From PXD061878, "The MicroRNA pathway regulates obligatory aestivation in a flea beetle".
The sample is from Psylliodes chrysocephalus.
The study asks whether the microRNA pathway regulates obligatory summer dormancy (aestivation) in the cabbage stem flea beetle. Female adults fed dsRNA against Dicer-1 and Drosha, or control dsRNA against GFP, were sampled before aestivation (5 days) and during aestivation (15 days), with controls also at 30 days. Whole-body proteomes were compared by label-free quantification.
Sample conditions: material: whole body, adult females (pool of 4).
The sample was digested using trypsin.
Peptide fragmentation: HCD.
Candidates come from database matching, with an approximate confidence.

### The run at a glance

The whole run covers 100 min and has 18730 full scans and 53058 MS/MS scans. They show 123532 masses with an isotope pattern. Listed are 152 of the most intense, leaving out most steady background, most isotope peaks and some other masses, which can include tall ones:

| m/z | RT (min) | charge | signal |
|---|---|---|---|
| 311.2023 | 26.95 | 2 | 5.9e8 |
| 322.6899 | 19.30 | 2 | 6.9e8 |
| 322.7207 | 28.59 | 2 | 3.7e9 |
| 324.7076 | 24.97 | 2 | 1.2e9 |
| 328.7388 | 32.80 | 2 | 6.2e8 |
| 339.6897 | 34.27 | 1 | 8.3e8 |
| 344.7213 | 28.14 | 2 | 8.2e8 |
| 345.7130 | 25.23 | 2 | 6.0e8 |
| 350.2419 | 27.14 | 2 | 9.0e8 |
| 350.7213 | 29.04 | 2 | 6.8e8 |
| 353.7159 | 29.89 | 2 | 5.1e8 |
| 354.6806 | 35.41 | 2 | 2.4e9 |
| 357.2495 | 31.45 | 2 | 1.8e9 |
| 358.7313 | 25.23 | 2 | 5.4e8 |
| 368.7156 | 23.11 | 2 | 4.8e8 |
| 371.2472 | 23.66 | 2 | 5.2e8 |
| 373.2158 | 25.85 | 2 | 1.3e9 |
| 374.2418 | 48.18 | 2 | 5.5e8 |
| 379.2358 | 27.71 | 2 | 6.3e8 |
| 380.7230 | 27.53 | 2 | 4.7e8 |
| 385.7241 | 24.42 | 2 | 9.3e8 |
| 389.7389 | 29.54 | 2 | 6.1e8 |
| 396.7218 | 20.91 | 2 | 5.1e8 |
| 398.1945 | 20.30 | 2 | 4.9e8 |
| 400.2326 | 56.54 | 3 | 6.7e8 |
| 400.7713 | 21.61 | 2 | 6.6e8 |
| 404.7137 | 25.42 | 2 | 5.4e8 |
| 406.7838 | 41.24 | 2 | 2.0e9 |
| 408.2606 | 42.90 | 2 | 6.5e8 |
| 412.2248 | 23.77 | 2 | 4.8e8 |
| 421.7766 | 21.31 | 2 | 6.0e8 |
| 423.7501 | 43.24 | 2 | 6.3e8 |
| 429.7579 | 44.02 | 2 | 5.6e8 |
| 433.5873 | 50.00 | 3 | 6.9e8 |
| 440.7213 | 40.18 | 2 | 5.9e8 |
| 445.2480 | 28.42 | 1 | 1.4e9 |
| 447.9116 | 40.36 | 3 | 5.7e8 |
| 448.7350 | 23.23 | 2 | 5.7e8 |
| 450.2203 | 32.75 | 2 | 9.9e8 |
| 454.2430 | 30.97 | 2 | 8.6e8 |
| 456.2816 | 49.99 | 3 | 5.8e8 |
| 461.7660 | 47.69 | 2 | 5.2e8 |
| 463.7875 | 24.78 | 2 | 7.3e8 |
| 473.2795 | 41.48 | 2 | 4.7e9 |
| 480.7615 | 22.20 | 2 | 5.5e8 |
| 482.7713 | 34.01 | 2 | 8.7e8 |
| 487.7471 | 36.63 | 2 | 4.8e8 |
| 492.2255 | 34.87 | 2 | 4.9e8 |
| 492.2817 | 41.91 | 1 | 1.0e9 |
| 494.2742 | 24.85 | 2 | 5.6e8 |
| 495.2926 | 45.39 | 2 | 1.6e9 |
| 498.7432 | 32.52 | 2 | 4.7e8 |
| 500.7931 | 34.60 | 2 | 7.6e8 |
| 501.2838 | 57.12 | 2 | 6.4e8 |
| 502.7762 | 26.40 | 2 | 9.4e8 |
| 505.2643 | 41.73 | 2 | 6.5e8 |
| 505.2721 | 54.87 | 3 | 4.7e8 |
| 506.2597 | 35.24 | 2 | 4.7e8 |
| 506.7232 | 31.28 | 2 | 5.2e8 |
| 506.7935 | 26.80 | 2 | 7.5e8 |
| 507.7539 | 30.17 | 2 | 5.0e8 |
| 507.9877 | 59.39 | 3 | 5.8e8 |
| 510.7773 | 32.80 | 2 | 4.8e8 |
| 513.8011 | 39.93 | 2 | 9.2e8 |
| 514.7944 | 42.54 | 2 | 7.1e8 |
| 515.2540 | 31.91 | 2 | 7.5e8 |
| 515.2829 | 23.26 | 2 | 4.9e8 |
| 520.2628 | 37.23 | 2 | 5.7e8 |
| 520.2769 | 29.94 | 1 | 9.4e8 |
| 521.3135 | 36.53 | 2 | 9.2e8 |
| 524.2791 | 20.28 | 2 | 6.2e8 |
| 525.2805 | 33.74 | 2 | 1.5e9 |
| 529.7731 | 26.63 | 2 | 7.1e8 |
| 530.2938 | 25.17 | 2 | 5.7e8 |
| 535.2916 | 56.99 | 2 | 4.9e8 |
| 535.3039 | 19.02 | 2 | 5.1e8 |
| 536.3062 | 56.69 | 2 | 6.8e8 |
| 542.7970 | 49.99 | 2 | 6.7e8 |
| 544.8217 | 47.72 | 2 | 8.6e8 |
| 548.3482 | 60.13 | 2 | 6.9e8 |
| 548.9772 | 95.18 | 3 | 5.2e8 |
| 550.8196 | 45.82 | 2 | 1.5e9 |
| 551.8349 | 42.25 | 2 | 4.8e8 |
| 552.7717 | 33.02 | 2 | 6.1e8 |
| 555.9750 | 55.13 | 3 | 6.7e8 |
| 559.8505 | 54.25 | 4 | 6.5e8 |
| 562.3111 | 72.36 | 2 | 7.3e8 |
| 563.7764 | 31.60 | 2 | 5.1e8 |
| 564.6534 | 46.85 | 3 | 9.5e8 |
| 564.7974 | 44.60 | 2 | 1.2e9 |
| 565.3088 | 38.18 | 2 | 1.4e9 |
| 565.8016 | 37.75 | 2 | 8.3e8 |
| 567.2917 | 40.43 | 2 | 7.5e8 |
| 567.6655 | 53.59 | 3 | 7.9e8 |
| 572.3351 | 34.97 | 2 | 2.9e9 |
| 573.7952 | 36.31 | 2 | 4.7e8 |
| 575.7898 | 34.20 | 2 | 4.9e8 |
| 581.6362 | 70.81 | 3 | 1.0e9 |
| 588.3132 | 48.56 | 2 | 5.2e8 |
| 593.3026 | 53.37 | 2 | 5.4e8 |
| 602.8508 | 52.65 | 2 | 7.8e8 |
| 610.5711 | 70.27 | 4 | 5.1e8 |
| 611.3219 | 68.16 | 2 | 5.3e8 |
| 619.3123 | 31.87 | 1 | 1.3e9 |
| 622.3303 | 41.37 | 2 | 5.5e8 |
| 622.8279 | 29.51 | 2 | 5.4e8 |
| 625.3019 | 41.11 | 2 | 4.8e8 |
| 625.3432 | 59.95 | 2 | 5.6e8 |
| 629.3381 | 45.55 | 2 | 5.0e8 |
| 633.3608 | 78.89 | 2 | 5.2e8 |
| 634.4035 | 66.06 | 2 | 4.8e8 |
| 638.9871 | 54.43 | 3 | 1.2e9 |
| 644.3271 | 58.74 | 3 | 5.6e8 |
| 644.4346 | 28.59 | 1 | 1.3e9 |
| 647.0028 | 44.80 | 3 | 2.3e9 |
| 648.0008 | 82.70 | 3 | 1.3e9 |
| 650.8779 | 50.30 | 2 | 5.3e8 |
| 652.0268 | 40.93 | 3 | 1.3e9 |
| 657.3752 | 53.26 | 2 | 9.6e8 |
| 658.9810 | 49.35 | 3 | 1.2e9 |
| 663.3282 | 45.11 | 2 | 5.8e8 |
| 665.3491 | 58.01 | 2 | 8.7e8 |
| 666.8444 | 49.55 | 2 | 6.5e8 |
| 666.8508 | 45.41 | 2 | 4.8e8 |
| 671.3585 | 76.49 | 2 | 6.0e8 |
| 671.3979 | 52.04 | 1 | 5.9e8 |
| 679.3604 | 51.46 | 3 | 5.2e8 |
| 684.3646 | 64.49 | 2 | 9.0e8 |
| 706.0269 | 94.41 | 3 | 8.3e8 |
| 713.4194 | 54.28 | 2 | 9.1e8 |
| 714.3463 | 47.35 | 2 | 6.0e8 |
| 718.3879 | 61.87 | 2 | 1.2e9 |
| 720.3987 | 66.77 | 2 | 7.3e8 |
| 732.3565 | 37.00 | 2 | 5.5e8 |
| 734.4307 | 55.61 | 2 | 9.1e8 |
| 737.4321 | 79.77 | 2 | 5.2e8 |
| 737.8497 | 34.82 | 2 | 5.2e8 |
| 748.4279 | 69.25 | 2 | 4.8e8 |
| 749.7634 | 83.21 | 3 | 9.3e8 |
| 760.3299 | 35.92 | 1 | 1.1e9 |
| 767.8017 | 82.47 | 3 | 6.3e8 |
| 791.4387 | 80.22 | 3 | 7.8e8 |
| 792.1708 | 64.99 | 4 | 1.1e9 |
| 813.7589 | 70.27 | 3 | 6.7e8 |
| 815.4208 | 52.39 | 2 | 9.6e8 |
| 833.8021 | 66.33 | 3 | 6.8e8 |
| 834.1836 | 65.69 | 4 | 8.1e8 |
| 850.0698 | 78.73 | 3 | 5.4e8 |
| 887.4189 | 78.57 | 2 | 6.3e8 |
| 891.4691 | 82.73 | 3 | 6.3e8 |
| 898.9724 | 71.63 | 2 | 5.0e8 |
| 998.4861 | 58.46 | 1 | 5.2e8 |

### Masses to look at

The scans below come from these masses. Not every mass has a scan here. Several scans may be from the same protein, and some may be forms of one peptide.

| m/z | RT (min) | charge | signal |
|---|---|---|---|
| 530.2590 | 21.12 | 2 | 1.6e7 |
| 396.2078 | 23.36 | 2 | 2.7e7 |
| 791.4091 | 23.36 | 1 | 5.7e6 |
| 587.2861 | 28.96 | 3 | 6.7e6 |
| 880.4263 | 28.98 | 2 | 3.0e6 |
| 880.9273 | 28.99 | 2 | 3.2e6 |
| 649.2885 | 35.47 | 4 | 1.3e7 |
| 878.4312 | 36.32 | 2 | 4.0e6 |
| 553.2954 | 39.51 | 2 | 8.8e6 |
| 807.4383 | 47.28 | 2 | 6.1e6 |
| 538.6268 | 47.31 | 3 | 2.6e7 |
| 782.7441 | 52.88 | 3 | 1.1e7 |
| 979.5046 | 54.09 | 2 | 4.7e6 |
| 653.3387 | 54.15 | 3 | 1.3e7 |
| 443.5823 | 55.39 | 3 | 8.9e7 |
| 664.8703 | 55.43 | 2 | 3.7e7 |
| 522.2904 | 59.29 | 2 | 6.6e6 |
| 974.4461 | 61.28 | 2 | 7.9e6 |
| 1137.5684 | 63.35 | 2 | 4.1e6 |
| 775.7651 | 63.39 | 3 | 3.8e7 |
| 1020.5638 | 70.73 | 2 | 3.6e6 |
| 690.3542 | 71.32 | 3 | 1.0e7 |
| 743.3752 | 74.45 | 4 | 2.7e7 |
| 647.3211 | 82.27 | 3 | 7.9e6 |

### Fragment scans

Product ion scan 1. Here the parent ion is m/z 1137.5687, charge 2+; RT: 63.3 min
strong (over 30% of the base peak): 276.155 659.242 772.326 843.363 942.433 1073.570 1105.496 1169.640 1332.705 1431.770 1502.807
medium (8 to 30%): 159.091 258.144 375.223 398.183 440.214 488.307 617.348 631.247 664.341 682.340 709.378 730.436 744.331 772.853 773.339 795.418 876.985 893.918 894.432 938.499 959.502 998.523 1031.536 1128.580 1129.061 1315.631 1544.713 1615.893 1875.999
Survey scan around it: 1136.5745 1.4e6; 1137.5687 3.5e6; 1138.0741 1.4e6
Putative IDs: no confident match

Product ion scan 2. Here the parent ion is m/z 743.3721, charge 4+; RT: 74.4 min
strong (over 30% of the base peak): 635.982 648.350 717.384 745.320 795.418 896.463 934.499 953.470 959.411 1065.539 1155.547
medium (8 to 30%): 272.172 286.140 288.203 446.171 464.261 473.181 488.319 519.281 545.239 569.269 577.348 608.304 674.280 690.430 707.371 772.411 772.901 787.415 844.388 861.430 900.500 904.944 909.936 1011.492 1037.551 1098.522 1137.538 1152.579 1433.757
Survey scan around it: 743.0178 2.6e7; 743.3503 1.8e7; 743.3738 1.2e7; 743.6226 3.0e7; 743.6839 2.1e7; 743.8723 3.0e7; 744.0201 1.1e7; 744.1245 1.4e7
Putative IDs:
- NIVHILEDMPSC[+57.0215]QPALDHLC[+57.0215]ELLPR (confidence 99%)
From: NADPH--cytochrome P450 reductase (PSYICH_LOCUS1634, A0A9P0CGC0)
Marked peaks:
ion	m/z
y2 +PR	272.172
y6	787.415
y7 +L	900.500
y8 +H	1037.551
y8++	519.281
y9 +D	1152.579
y12 +PAL	1433.757
y12++	717.384
y14++ +C[+57.0215]Q	861.430
y15++ +S	904.944
y16++ +P	953.470
y16+++	635.982
b4	464.261
b5 +I	577.348
b6 +L	690.430
b8 +ED	934.499
b9 +M	1065.539
y13-H2O++	772.411
y13-NH3++	772.901
int. PSC[+57.0215]Q	473.181
Probably mixed in: VGEC[+57.0215]VEAVDLGSDTFC[+57.0215]SLIR, 3+, precursor 743.02. Ions: b3 286.140, y2 288.203, b4 446.171, y4 488.319, b5 545.239, y5 648.350, b6 674.280, b7 745.320, y6 795.418, b8 844.388, y7 896.463, b9 959.411, y8 1011.492, y9 1098.522, y10 1155.547

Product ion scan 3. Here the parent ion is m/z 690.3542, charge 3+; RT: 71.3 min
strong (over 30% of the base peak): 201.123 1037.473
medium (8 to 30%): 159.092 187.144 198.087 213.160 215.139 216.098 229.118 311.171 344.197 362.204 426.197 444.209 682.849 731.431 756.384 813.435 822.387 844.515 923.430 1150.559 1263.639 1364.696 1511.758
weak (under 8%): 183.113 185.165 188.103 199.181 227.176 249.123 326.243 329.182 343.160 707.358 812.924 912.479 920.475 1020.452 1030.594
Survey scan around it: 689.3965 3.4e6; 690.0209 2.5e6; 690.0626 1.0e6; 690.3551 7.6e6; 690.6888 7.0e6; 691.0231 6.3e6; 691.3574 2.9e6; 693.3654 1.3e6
Putative IDs:
- DLNTIFTLINTDEESSKK isolated at M+1 (confidence 99%)
From: NADPH--cytochrome P450 reductase (PSYICH_LOCUS1634, A0A9P0CGC0)
Marked peaks:
ion	m/z
y6	707.358
y7 +D	822.387
y8 +T	923.430
y9 +N	1037.473
y10 +I	1150.559
y11 +L	1263.639
y12 +T	1364.696
y12++	682.849
y13 +F	1511.758
y13++	756.384
y14++ +I	812.924
y16++ +NT	920.475
b2 +DL	229.118
b3 +N	343.160
b4 +T	444.209
y9-NH3	1020.452
b4-H2O	426.197
a2	201.123
int. TI-CO	187.144
int. NT-CO	188.103
int. NT-H2O	198.087
int. LI-CO	199.181
int. TI	215.139
int. NT	216.098
int. LI	227.176
int. FT	249.123
int. LNT-H2O	311.171
int. LNT	329.182

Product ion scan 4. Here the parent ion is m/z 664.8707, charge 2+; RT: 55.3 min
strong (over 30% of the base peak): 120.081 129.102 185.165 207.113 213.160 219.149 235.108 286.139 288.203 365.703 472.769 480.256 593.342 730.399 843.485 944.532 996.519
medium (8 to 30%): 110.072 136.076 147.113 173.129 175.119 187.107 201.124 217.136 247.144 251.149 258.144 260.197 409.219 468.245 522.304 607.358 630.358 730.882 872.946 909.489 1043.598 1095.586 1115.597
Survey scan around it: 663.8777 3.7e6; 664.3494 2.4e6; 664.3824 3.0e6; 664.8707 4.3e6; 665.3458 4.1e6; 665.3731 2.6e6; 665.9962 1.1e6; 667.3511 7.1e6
Putative IDs:
- DGLVTLHLAFSR (confidence 99%)
From: NADPH--cytochrome P450 reductase (PSYICH_LOCUS1634, A0A9P0CGC0)
Marked peaks:
ion	m/z
y1 +R	175.119
y3 +FS	409.219
y4 +A	480.256
y5 +L	593.342
y6 +H	730.399
y6++	365.703
y7 +L	843.485
y8 +T	944.532
y8++	472.769
y9 +V	1043.598
y9++	522.304
y11++ +GL	607.358
b3 +DGL	286.139
b5-H2O	468.245
a3	258.144
int. VT-CO	173.129
int. LV-CO	185.165
int. VT	201.124
int. FS-CO	207.113
int. LV	213.160
int. FS	235.108
int. LH	251.149
Imm-H	110.072
Imm-F	120.081

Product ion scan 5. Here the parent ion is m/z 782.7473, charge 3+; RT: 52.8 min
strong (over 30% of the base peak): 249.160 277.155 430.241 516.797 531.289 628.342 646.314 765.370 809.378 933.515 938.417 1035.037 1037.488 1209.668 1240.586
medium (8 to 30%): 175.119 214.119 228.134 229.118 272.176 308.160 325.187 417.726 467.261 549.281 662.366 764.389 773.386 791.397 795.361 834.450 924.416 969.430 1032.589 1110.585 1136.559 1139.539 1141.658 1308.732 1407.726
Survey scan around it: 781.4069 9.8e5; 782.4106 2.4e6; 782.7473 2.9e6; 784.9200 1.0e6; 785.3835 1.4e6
Putative IDs:
- LYPNTVHITAVVVEYDTPTGR isolated at M+1 (confidence 99%)
From: NADPH--cytochrome P450 reductase (PSYICH_LOCUS1634, A0A9P0CGC0)
Marked peaks:
ion	m/z
y1 +R	175.119
y4 +PTG	430.241
y5 +T	531.289
y6 +D	646.314
y7 +Y	809.378
y8 +E	938.417
y9 +V	1037.488
y10 +V	1136.559
y19++	1035.037
b2 +LY	277.155
b10	1110.585
b11 +V	1209.668
b12 +V	1308.732
a2	249.160
int. VE	229.118
int. PNTVH	549.281
int. PNTVHI	662.366

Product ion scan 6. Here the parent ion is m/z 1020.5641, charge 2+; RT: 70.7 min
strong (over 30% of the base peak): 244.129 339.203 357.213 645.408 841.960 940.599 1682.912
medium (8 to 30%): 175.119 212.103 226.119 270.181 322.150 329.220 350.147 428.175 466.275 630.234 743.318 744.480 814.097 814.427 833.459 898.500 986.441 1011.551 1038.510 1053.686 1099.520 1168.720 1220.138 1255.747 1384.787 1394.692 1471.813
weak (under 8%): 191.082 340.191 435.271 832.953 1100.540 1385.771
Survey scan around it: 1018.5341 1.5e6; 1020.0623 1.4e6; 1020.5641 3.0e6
Putative IDs:
- DKIPNSESDLPVVPIFIR isolated at M+1 (confidence 99%)
From: NADPH--cytochrome P450 reductase (PSYICH_LOCUS1634, A0A9P0CGC0)
Marked peaks:
ion	m/z
y1 +R	175.119
y3 +FI	435.271
y5 +PI	645.408
y6 +V	744.480
y8 +PV	940.599
y9 +L	1053.686
y10 +D	1168.720
y11 +S	1255.747
y12 +E	1384.787
y13 +S	1471.813
y15 +PN	1682.912
y15++	841.960
y16++ +I	898.500
b2 +DK	244.129
b3 +I	357.213
b9	986.441
b10 +L	1099.520
y15-H2O++	832.953
b2-H2O	226.119
b3-H2O	339.203
b3-NH3	340.191
a3	329.220
precursor-NH3++	1011.551
int. PN	212.103
int. PNSE	428.175
int. PNSESD	630.234
y15-H2O++ isotope	833.459

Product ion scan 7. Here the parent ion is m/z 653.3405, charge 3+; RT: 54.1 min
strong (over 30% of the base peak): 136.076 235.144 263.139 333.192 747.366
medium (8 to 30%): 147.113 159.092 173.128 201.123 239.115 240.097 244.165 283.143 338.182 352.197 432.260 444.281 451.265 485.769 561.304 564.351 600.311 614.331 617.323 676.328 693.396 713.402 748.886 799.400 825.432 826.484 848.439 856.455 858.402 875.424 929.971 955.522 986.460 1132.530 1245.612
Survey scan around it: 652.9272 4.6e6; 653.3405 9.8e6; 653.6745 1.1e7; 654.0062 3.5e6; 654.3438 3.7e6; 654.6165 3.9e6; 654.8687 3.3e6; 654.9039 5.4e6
Putative IDs:
- VYVTHLLEQQADEVWK (confidence 99%)
From: NADPH--cytochrome P450 reductase (PSYICH_LOCUS1634, A0A9P0CGC0)
Marked peaks:
ion	m/z
y1 +K	147.113
y2 +W	333.192
y3 +V	432.260
y4 +E	561.304
y5 +D	676.328
y6 +A	747.366
y7 +Q	875.424
y9 +EQ	1132.530
y10 +L	1245.612
y14++	848.439
y15++ +Y	929.971
b2 +VY	263.139
b5 +VTH	600.311
b6 +L	713.402
b7 +L	826.484
b8 +E	955.522
y7-NH3	858.402
y8-NH3	986.460
a2	235.144
int. VT-CO	173.128
int. VT	201.123
int. TH	239.115
int. VTH	338.182
int. THL	352.197
int. VTHL	451.265
Imm-Y	136.076
Imm-W	159.092

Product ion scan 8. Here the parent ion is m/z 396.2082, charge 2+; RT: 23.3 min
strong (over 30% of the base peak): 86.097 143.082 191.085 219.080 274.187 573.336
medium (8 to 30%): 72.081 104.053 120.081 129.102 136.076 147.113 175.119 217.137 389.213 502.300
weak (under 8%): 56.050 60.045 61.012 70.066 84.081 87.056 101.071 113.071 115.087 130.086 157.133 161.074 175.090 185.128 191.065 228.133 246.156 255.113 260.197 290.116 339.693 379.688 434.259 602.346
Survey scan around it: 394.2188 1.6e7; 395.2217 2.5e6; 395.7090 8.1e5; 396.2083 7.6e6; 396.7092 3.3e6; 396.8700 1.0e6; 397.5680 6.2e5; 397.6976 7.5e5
Putative IDs:
- SMALDVR (confidence 98%)
From: NADPH--cytochrome P450 reductase (PSYICH_LOCUS1634, A0A9P0CGC0)
Marked peaks:
ion	m/z
y1 +R	175.119
y2 +V	274.187
y3 +D	389.213
y4 +L	502.300
y5 +A	573.336
b2 +SM	219.080
b3 +A	290.116
a1	60.045
a2	191.085
int. AL-CO	157.133
int. AL	185.128
Imm-V	72.081
Imm-L/I	86.097
Imm-M	104.053

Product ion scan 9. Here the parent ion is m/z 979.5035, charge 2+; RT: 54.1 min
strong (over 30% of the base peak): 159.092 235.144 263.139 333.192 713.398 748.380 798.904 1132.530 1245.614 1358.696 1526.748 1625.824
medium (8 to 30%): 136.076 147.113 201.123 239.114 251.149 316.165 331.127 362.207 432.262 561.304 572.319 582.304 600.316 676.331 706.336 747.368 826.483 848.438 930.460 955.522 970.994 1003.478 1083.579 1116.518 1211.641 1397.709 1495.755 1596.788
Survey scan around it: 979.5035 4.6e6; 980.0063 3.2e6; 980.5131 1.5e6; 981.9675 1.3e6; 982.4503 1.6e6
Same neutral mass as scan 7, in a different charge state and at about the same time. The peaks in common include scan 7's y2, y3, y4, y5, y6, y9, y10 and y14++.
Putative IDs:
- VYVTHLLEQQADEVWK (confidence 99%)
From: NADPH--cytochrome P450 reductase (PSYICH_LOCUS1634, A0A9P0CGC0)
Marked peaks:
ion	m/z
y1 +K	147.113
y2 +W	333.192
y3 +V	432.262
y4 +E	561.304
y5 +D	676.331
y6 +A	747.368
y8 +QQ	1003.478
y9 +E	1132.530
y10 +L	1245.614
y11 +L	1358.696
y12 +H	1495.755
y12++	748.380
y13 +T	1596.788
y13++	798.904
y14++ +V	848.438
b2 +VY	263.139
b3 +V	362.207
b5 +TH	600.316
b6 +L	713.398
b7 +L	826.483
b8 +E	955.522
b9 +Q	1083.579
b10 +Q	1211.641
b12 +AD	1397.709
b13 +E	1526.748
b14 +V	1625.824
y2-NH3	316.165
b5-H2O	582.304
a2	235.144
a5	572.319
precursor-NH3++	970.994
int. VT	201.123
int. TH	239.114
int. HL	251.149
Imm-Y	136.076
Imm-W	159.092

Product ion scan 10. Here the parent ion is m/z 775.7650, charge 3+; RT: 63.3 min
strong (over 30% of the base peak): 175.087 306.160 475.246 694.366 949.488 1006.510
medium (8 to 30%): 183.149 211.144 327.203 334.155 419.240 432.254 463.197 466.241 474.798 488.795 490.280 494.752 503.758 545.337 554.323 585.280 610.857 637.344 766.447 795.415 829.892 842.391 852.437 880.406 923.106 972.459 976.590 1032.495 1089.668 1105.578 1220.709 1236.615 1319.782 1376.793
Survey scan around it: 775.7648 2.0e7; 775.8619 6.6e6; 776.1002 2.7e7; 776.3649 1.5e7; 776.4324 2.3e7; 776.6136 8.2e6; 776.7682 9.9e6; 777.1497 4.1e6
Putative IDs:
- LPTKPQTPIIMVGPGTGFAPFR (confidence 99%)
From: NADPH--cytochrome P450 reductase (PSYICH_LOCUS1634, A0A9P0CGC0)
Marked peaks:
ion	m/z
y3 +PFR	419.240
y4 +A	490.280
y5 +F	637.344
y6 +G	694.366
y7 +T	795.415
y8 +G	852.437
y9 +P	949.488
y9++	475.246
y10 +G	1006.510
y10++	503.758
y11 +V	1105.578
y12 +M	1236.615
b2 +LP	211.144
b7	766.447
b8++ +P	432.254
b9 +I	976.590
b9++	488.795
b10 +I	1089.668
b10++	545.337
b11 +M	1220.709
b11++	610.857
b12 +V	1319.782
b13 +G	1376.793
y9-H2O++	466.241
y10-H2O++	494.752
a2	183.149
int. PTK	327.203

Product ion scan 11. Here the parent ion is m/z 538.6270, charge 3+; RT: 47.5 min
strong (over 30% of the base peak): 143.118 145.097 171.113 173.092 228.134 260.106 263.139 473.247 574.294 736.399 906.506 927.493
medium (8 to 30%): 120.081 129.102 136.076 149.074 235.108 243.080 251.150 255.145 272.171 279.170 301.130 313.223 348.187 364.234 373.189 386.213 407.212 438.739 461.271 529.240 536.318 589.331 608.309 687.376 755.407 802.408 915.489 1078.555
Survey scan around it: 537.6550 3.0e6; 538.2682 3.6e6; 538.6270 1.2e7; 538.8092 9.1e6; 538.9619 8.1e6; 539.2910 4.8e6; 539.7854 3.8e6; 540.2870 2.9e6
Putative IDs:
- TALLHYLDITSNPR (confidence 99%)
From: NADPH--cytochrome P450 reductase (PSYICH_LOCUS1634, A0A9P0CGC0)
Marked peaks:
ion	m/z
y2 +PR	272.171
y3 +N	386.213
y4 +S	473.247
y5 +T	574.294
y6 +I	687.376
y7 +D	802.408
y8 +L	915.489
y9 +Y	1078.555
y10++ +H	608.309
b2 +TA	173.092
b5 +LLH	536.318
b8 +YLD	927.493
y2-NH3	255.145
a2	145.097
int. LH	251.150
int. HY	301.130
int. LLH	364.234
int. HYLD	529.240
Imm-Y	136.076

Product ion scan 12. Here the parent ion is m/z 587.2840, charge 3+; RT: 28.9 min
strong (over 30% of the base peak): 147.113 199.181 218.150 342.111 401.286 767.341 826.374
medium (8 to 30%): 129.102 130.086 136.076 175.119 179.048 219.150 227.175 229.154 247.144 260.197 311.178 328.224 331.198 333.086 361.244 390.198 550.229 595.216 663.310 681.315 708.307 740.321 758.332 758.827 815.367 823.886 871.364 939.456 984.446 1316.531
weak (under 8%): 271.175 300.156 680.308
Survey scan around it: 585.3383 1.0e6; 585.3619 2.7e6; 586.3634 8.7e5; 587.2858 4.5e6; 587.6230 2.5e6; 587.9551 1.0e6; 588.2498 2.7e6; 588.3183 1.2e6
Putative IDs:
- IIGDNNGHIYIC[+57.0215]GDAK (confidence 99%)
From: NADPH--cytochrome P450 reductase (PSYICH_LOCUS1634, A0A9P0CGC0)
Marked peaks:
ion	m/z
y1 +K	147.113
y2 +A	218.150
y4 +GD	390.198
y5 +C[+57.0215]	550.229
y6 +I	663.310
y7 +Y	826.374
y8 +I	939.456
y12++	681.315
y14++ +GD	767.341
y15++ +I	823.886
b2 +II	227.175
y1-H2O	129.102
y1-NH3	130.086
y14-H2O++	758.332
y14-NH3++	758.827
y15-NH3++	815.367
a2	199.181
int. C[+57.0215]GD	333.086
Imm-Y	136.076

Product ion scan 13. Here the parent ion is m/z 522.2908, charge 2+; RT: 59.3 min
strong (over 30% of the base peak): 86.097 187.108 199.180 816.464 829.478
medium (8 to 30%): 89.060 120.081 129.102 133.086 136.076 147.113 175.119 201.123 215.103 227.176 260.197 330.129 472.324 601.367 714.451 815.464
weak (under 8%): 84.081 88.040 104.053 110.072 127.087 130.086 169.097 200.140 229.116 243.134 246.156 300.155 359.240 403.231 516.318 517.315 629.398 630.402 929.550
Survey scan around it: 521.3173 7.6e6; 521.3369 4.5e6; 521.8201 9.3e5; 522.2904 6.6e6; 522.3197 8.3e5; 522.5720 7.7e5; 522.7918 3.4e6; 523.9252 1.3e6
Putative IDs:
- DVDLELLAR (confidence 99%)
From: AAA+ ATPase domain-containing protein (PSYICH_LOCUS14117, A0A9P0DCW7)
Marked peaks:
ion	m/z
y1 +R	175.119
y2 +A	246.156
y3 +L	359.240
y4 +L	472.324
y5 +E	601.367
y6 +L	714.451
y7 +D	829.478
b2 +DV	215.103
b3 +D	330.129
a1	88.040
a2	187.108
int. LL-CO	199.180
int. DL-CO	201.123
int. LL	227.176
int. DL	229.116
int. LE	243.134
Imm-L/I	86.097

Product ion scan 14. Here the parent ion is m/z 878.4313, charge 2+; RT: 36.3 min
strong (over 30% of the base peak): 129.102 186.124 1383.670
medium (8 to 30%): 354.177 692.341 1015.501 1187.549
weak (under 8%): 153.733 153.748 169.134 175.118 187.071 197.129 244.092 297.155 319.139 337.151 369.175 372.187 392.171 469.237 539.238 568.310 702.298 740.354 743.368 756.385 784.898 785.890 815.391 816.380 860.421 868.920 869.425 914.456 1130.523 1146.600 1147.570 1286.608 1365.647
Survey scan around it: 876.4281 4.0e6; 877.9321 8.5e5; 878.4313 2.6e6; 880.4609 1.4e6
Putative IDs:
- GEGKPVGDTVLYFGC[+57.0215]R isolated at M+1 (confidence 99%)
From: NADPH--cytochrome P450 reductase (PSYICH_LOCUS1634, A0A9P0CGC0)
Marked peaks:
ion	m/z
y1 +R	175.118
y3 +GC[+57.0215]	392.171
y4 +F	539.238
y5 +Y	702.298
y6 +L	815.391
y7 +V	914.456
y8 +T	1015.501
y9 +D	1130.523
y10 +G	1187.549
y11 +V	1286.608
y12 +P	1383.670
y12++	692.341
y13++ +K	756.385
y14++ +G	784.898
b2 +GE	187.071
b3 +G	244.092
b4 +K	372.187
b5 +P	469.237
b6 +V	568.310
b8 +GD	740.354
y12-H2O	1365.647
b4-H2O	354.177
precursor-H2O++	868.920
precursor-NH3++	869.425
int. PV-CO	169.134
int. GK	186.124
int. PV	197.129
int. PVGD	369.175

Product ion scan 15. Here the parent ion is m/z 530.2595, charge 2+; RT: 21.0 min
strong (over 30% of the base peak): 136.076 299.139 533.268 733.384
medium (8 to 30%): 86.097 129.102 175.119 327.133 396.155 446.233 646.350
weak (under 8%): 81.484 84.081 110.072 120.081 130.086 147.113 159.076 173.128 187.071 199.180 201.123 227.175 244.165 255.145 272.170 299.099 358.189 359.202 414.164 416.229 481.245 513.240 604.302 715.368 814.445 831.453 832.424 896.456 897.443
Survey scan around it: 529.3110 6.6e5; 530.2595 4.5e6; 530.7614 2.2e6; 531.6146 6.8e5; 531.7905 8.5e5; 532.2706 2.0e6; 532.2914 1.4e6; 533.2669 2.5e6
Putative IDs:
- YYSISSSPR (confidence 99%)
From: NADPH--cytochrome P450 reductase (PSYICH_LOCUS1634, A0A9P0CGC0)
Marked peaks:
ion	m/z
y1 +R	175.119
y2 +P	272.170
y3 +S	359.202
y4 +S	446.233
y5 +S	533.268
y6 +I	646.350
y7 +S	733.384
y8 +Y	896.456
b2 +YY	327.133
b3 +S	414.164
y2-NH3	255.145
y7-H2O	715.368
y7-H2O++	358.189
b3-H2O	396.155
a2	299.139
int. SI-CO	173.128
int. SI	201.123
Imm-L/I	86.097
Imm-Y	136.076

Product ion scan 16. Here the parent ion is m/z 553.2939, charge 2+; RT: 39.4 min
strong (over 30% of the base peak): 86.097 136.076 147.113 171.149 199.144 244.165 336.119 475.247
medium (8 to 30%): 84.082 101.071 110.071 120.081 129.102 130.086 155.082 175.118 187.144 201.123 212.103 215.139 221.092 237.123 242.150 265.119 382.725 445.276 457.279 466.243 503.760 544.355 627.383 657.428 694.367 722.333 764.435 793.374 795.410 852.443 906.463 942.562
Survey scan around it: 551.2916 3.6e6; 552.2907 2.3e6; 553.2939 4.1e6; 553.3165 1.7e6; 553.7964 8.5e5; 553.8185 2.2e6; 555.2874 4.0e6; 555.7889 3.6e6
Compared with scan 10, the neutral mass is about 1219.70 Da lighter. The peaks in common include scan 10's y6, y7, y8, y9++ and y10++.
Putative IDs:
- VGPGTGFAPFR (confidence 99%)
From: NADPH--cytochrome P450 reductase (PSYICH_LOCUS1634, A0A9P0CGC0)
Marked peaks:
ion	m/z
y1 +R	175.118
y6	694.367
y7 +T	795.410
y8 +G	852.443
y9++ +P	475.247
y10++ +G	503.760
y9-H2O++	466.243
a2	129.102
Imm-F	120.081

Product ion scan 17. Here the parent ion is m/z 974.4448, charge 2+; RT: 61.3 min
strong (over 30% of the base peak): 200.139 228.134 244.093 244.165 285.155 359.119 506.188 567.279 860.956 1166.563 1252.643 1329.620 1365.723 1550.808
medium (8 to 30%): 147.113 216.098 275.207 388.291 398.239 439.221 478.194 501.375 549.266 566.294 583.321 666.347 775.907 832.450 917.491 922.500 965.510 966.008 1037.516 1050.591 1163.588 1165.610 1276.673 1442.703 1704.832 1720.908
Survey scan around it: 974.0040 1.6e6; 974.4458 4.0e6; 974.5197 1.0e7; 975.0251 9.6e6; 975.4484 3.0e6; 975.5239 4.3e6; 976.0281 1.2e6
Putative IDs:
- NEDFIYEEELVQYEK (confidence 99%)
From: NADPH--cytochrome P450 reductase (PSYICH_LOCUS1634, A0A9P0CGC0)
Marked peaks:
ion	m/z
y1 +K	147.113
y3 +YE	439.221
y4 +Q	567.279
y5 +V	666.347
y8 +EEL	1037.516
y9 +E	1166.563
y10 +Y	1329.620
y11 +I	1442.703
b2 +NE	244.093
b3 +D	359.119
b4 +F	506.188
y4-H2O	549.266
a2	216.098
a4	478.194

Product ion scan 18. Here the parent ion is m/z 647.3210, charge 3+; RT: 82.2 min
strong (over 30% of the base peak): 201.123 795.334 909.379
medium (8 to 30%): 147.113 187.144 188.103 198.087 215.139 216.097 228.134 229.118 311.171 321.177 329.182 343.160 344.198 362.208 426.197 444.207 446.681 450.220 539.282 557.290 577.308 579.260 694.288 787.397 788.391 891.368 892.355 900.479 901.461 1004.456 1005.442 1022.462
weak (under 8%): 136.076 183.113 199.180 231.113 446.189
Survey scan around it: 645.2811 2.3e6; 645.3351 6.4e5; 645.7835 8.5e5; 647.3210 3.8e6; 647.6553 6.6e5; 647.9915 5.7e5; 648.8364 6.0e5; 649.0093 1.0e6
Putative IDs:
- DLNTIFTLINTDEESSK (confidence 99%)
From: NADPH--cytochrome P450 reductase (PSYICH_LOCUS1634, A0A9P0CGC0)
Marked peaks:
ion	m/z
y1 +K	147.113
y3 +SS	321.177
y4 +E	450.220
y5 +E	579.260
y6 +D	694.288
y7 +T	795.334
y8 +N	909.379
y9 +I	1022.462
b2 +DL	229.118
b3 +N	343.160
b4 +T	444.207
b5 +I	557.290
y8-H2O	891.368
y8-NH3	892.355
y8-H2O++	446.189
y8-NH3++	446.681
y9-H2O	1004.456
y9-NH3	1005.442
b4-H2O	426.197
b5-H2O	539.282
b7-H2O	787.397
b8-H2O	900.479
b8-NH3	901.461
a2	201.123
int. TI-CO	187.144
int. NT-CO	188.103
int. NT-H2O	198.087
int. TI	215.139
int. NT	216.097
int. LN	228.134
int. LNT-H2O	311.171
int. LNT	329.182
int. TIF-H2O	344.198
int. TIF	362.208

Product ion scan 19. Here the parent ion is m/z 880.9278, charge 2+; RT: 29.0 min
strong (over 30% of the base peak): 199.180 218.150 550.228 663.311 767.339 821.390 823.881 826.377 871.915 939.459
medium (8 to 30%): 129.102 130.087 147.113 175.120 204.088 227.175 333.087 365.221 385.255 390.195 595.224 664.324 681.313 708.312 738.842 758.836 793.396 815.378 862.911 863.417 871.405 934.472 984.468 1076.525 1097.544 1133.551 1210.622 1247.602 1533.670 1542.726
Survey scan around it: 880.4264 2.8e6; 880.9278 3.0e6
Putative IDs:
- IIGDNNGHIYIC[+57.0215]GDAK isolated at M+1 (confidence 99%)
From: NADPH--cytochrome P450 reductase (PSYICH_LOCUS1634, A0A9P0CGC0)
Marked peaks:
ion	m/z
y1 +K	147.113
y2 +A	218.150
y4 +GD	390.195
y5 +C[+57.0215]	550.228
y6 +I	663.311
y7 +Y	826.377
y8 +I	939.459
y9 +H	1076.525
y10 +G	1133.551
y11 +N	1247.602
y12++ +N	681.313
y13++ +D	738.842
y14 +G	1533.670
y14++	767.339
y15++ +I	823.881
b2 +II	227.175
b8	821.390
b9 +I	934.472
b10 +Y	1097.544
b11 +I	1210.622
y1-H2O	129.102
y1-NH3	130.087
y14-NH3++	758.836
y15-NH3++	815.378
a2	199.180
a8	793.396
precursor-NH3++	871.915
int. C[+57.0215]GD	333.087

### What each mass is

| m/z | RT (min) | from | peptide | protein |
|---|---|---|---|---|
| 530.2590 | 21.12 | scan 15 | YYSISSSPR | NADPH--cytochrome P450 reductase (A0A9P0CGC0) |
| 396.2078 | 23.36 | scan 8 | SMALDVR | NADPH--cytochrome P450 reductase (A0A9P0CGC0) |
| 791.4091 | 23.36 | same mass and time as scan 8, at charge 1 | SMALDVR | NADPH--cytochrome P450 reductase (A0A9P0CGC0) |
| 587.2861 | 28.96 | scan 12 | IIGDNNGHIYIC[+57.0215]GDAK | NADPH--cytochrome P450 reductase (A0A9P0CGC0) |
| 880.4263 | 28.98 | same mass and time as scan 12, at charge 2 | IIGDNNGHIYIC[+57.0215]GDAK | NADPH--cytochrome P450 reductase (A0A9P0CGC0) |
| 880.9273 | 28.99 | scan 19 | IIGDNNGHIYIC[+57.0215]GDAK isolated at M+1 | NADPH--cytochrome P450 reductase (A0A9P0CGC0) |
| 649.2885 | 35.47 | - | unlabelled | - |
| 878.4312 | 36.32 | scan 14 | GEGKPVGDTVLYFGC[+57.0215]R isolated at M+1 | NADPH--cytochrome P450 reductase (A0A9P0CGC0) |
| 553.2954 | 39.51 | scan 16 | VGPGTGFAPFR | NADPH--cytochrome P450 reductase (A0A9P0CGC0) |
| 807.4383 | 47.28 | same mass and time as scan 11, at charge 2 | TALLHYLDITSNPR | NADPH--cytochrome P450 reductase (A0A9P0CGC0) |
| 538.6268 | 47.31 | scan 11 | TALLHYLDITSNPR | NADPH--cytochrome P450 reductase (A0A9P0CGC0) |
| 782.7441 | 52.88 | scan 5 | LYPNTVHITAVVVEYDTPTGR isolated at M+1 | NADPH--cytochrome P450 reductase (A0A9P0CGC0) |
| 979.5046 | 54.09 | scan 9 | VYVTHLLEQQADEVWK | NADPH--cytochrome P450 reductase (A0A9P0CGC0) |
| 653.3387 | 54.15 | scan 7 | VYVTHLLEQQADEVWK | NADPH--cytochrome P450 reductase (A0A9P0CGC0) |
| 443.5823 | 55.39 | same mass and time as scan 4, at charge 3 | DGLVTLHLAFSR | NADPH--cytochrome P450 reductase (A0A9P0CGC0) |
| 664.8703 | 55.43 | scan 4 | DGLVTLHLAFSR | NADPH--cytochrome P450 reductase (A0A9P0CGC0) |
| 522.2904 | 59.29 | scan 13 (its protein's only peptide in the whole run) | DVDLELLAR | AAA+ ATPase domain-containing protein (A0A9P0DCW7) (rests on one peptide) |
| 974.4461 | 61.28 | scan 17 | NEDFIYEEELVQYEK | NADPH--cytochrome P450 reductase (A0A9P0CGC0) |
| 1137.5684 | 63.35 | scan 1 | unlabelled | - |
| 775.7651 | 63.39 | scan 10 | LPTKPQTPIIMVGPGTGFAPFR | NADPH--cytochrome P450 reductase (A0A9P0CGC0) |
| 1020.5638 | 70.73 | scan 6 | DKIPNSESDLPVVPIFIR isolated at M+1 | NADPH--cytochrome P450 reductase (A0A9P0CGC0) |
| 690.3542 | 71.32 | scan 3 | DLNTIFTLINTDEESSKK isolated at M+1 | NADPH--cytochrome P450 reductase (A0A9P0CGC0) |
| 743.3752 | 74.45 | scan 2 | NIVHILEDMPSC[+57.0215]QPALDHLC[+57.0215]ELLPR | NADPH--cytochrome P450 reductase (A0A9P0CGC0) |
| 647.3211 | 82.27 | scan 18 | DLNTIFTLINTDEESSK | NADPH--cytochrome P450 reductase (A0A9P0CGC0) |

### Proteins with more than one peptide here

- Scans 2, 3, 4, 5, 6, 7, 8, 9, 10, 11, 12, 14, 15, 16, 17, 18 and 19: 15 peptides of NADPH--cytochrome P450 reductase (PSYICH_LOCUS1634, A0A9P0CGC0). These scans cover residues 363-380, 391-404, 448-472, 477-506, 518-535, 541-562, 573-588, 591-617 and 623-661 of its 698 residues.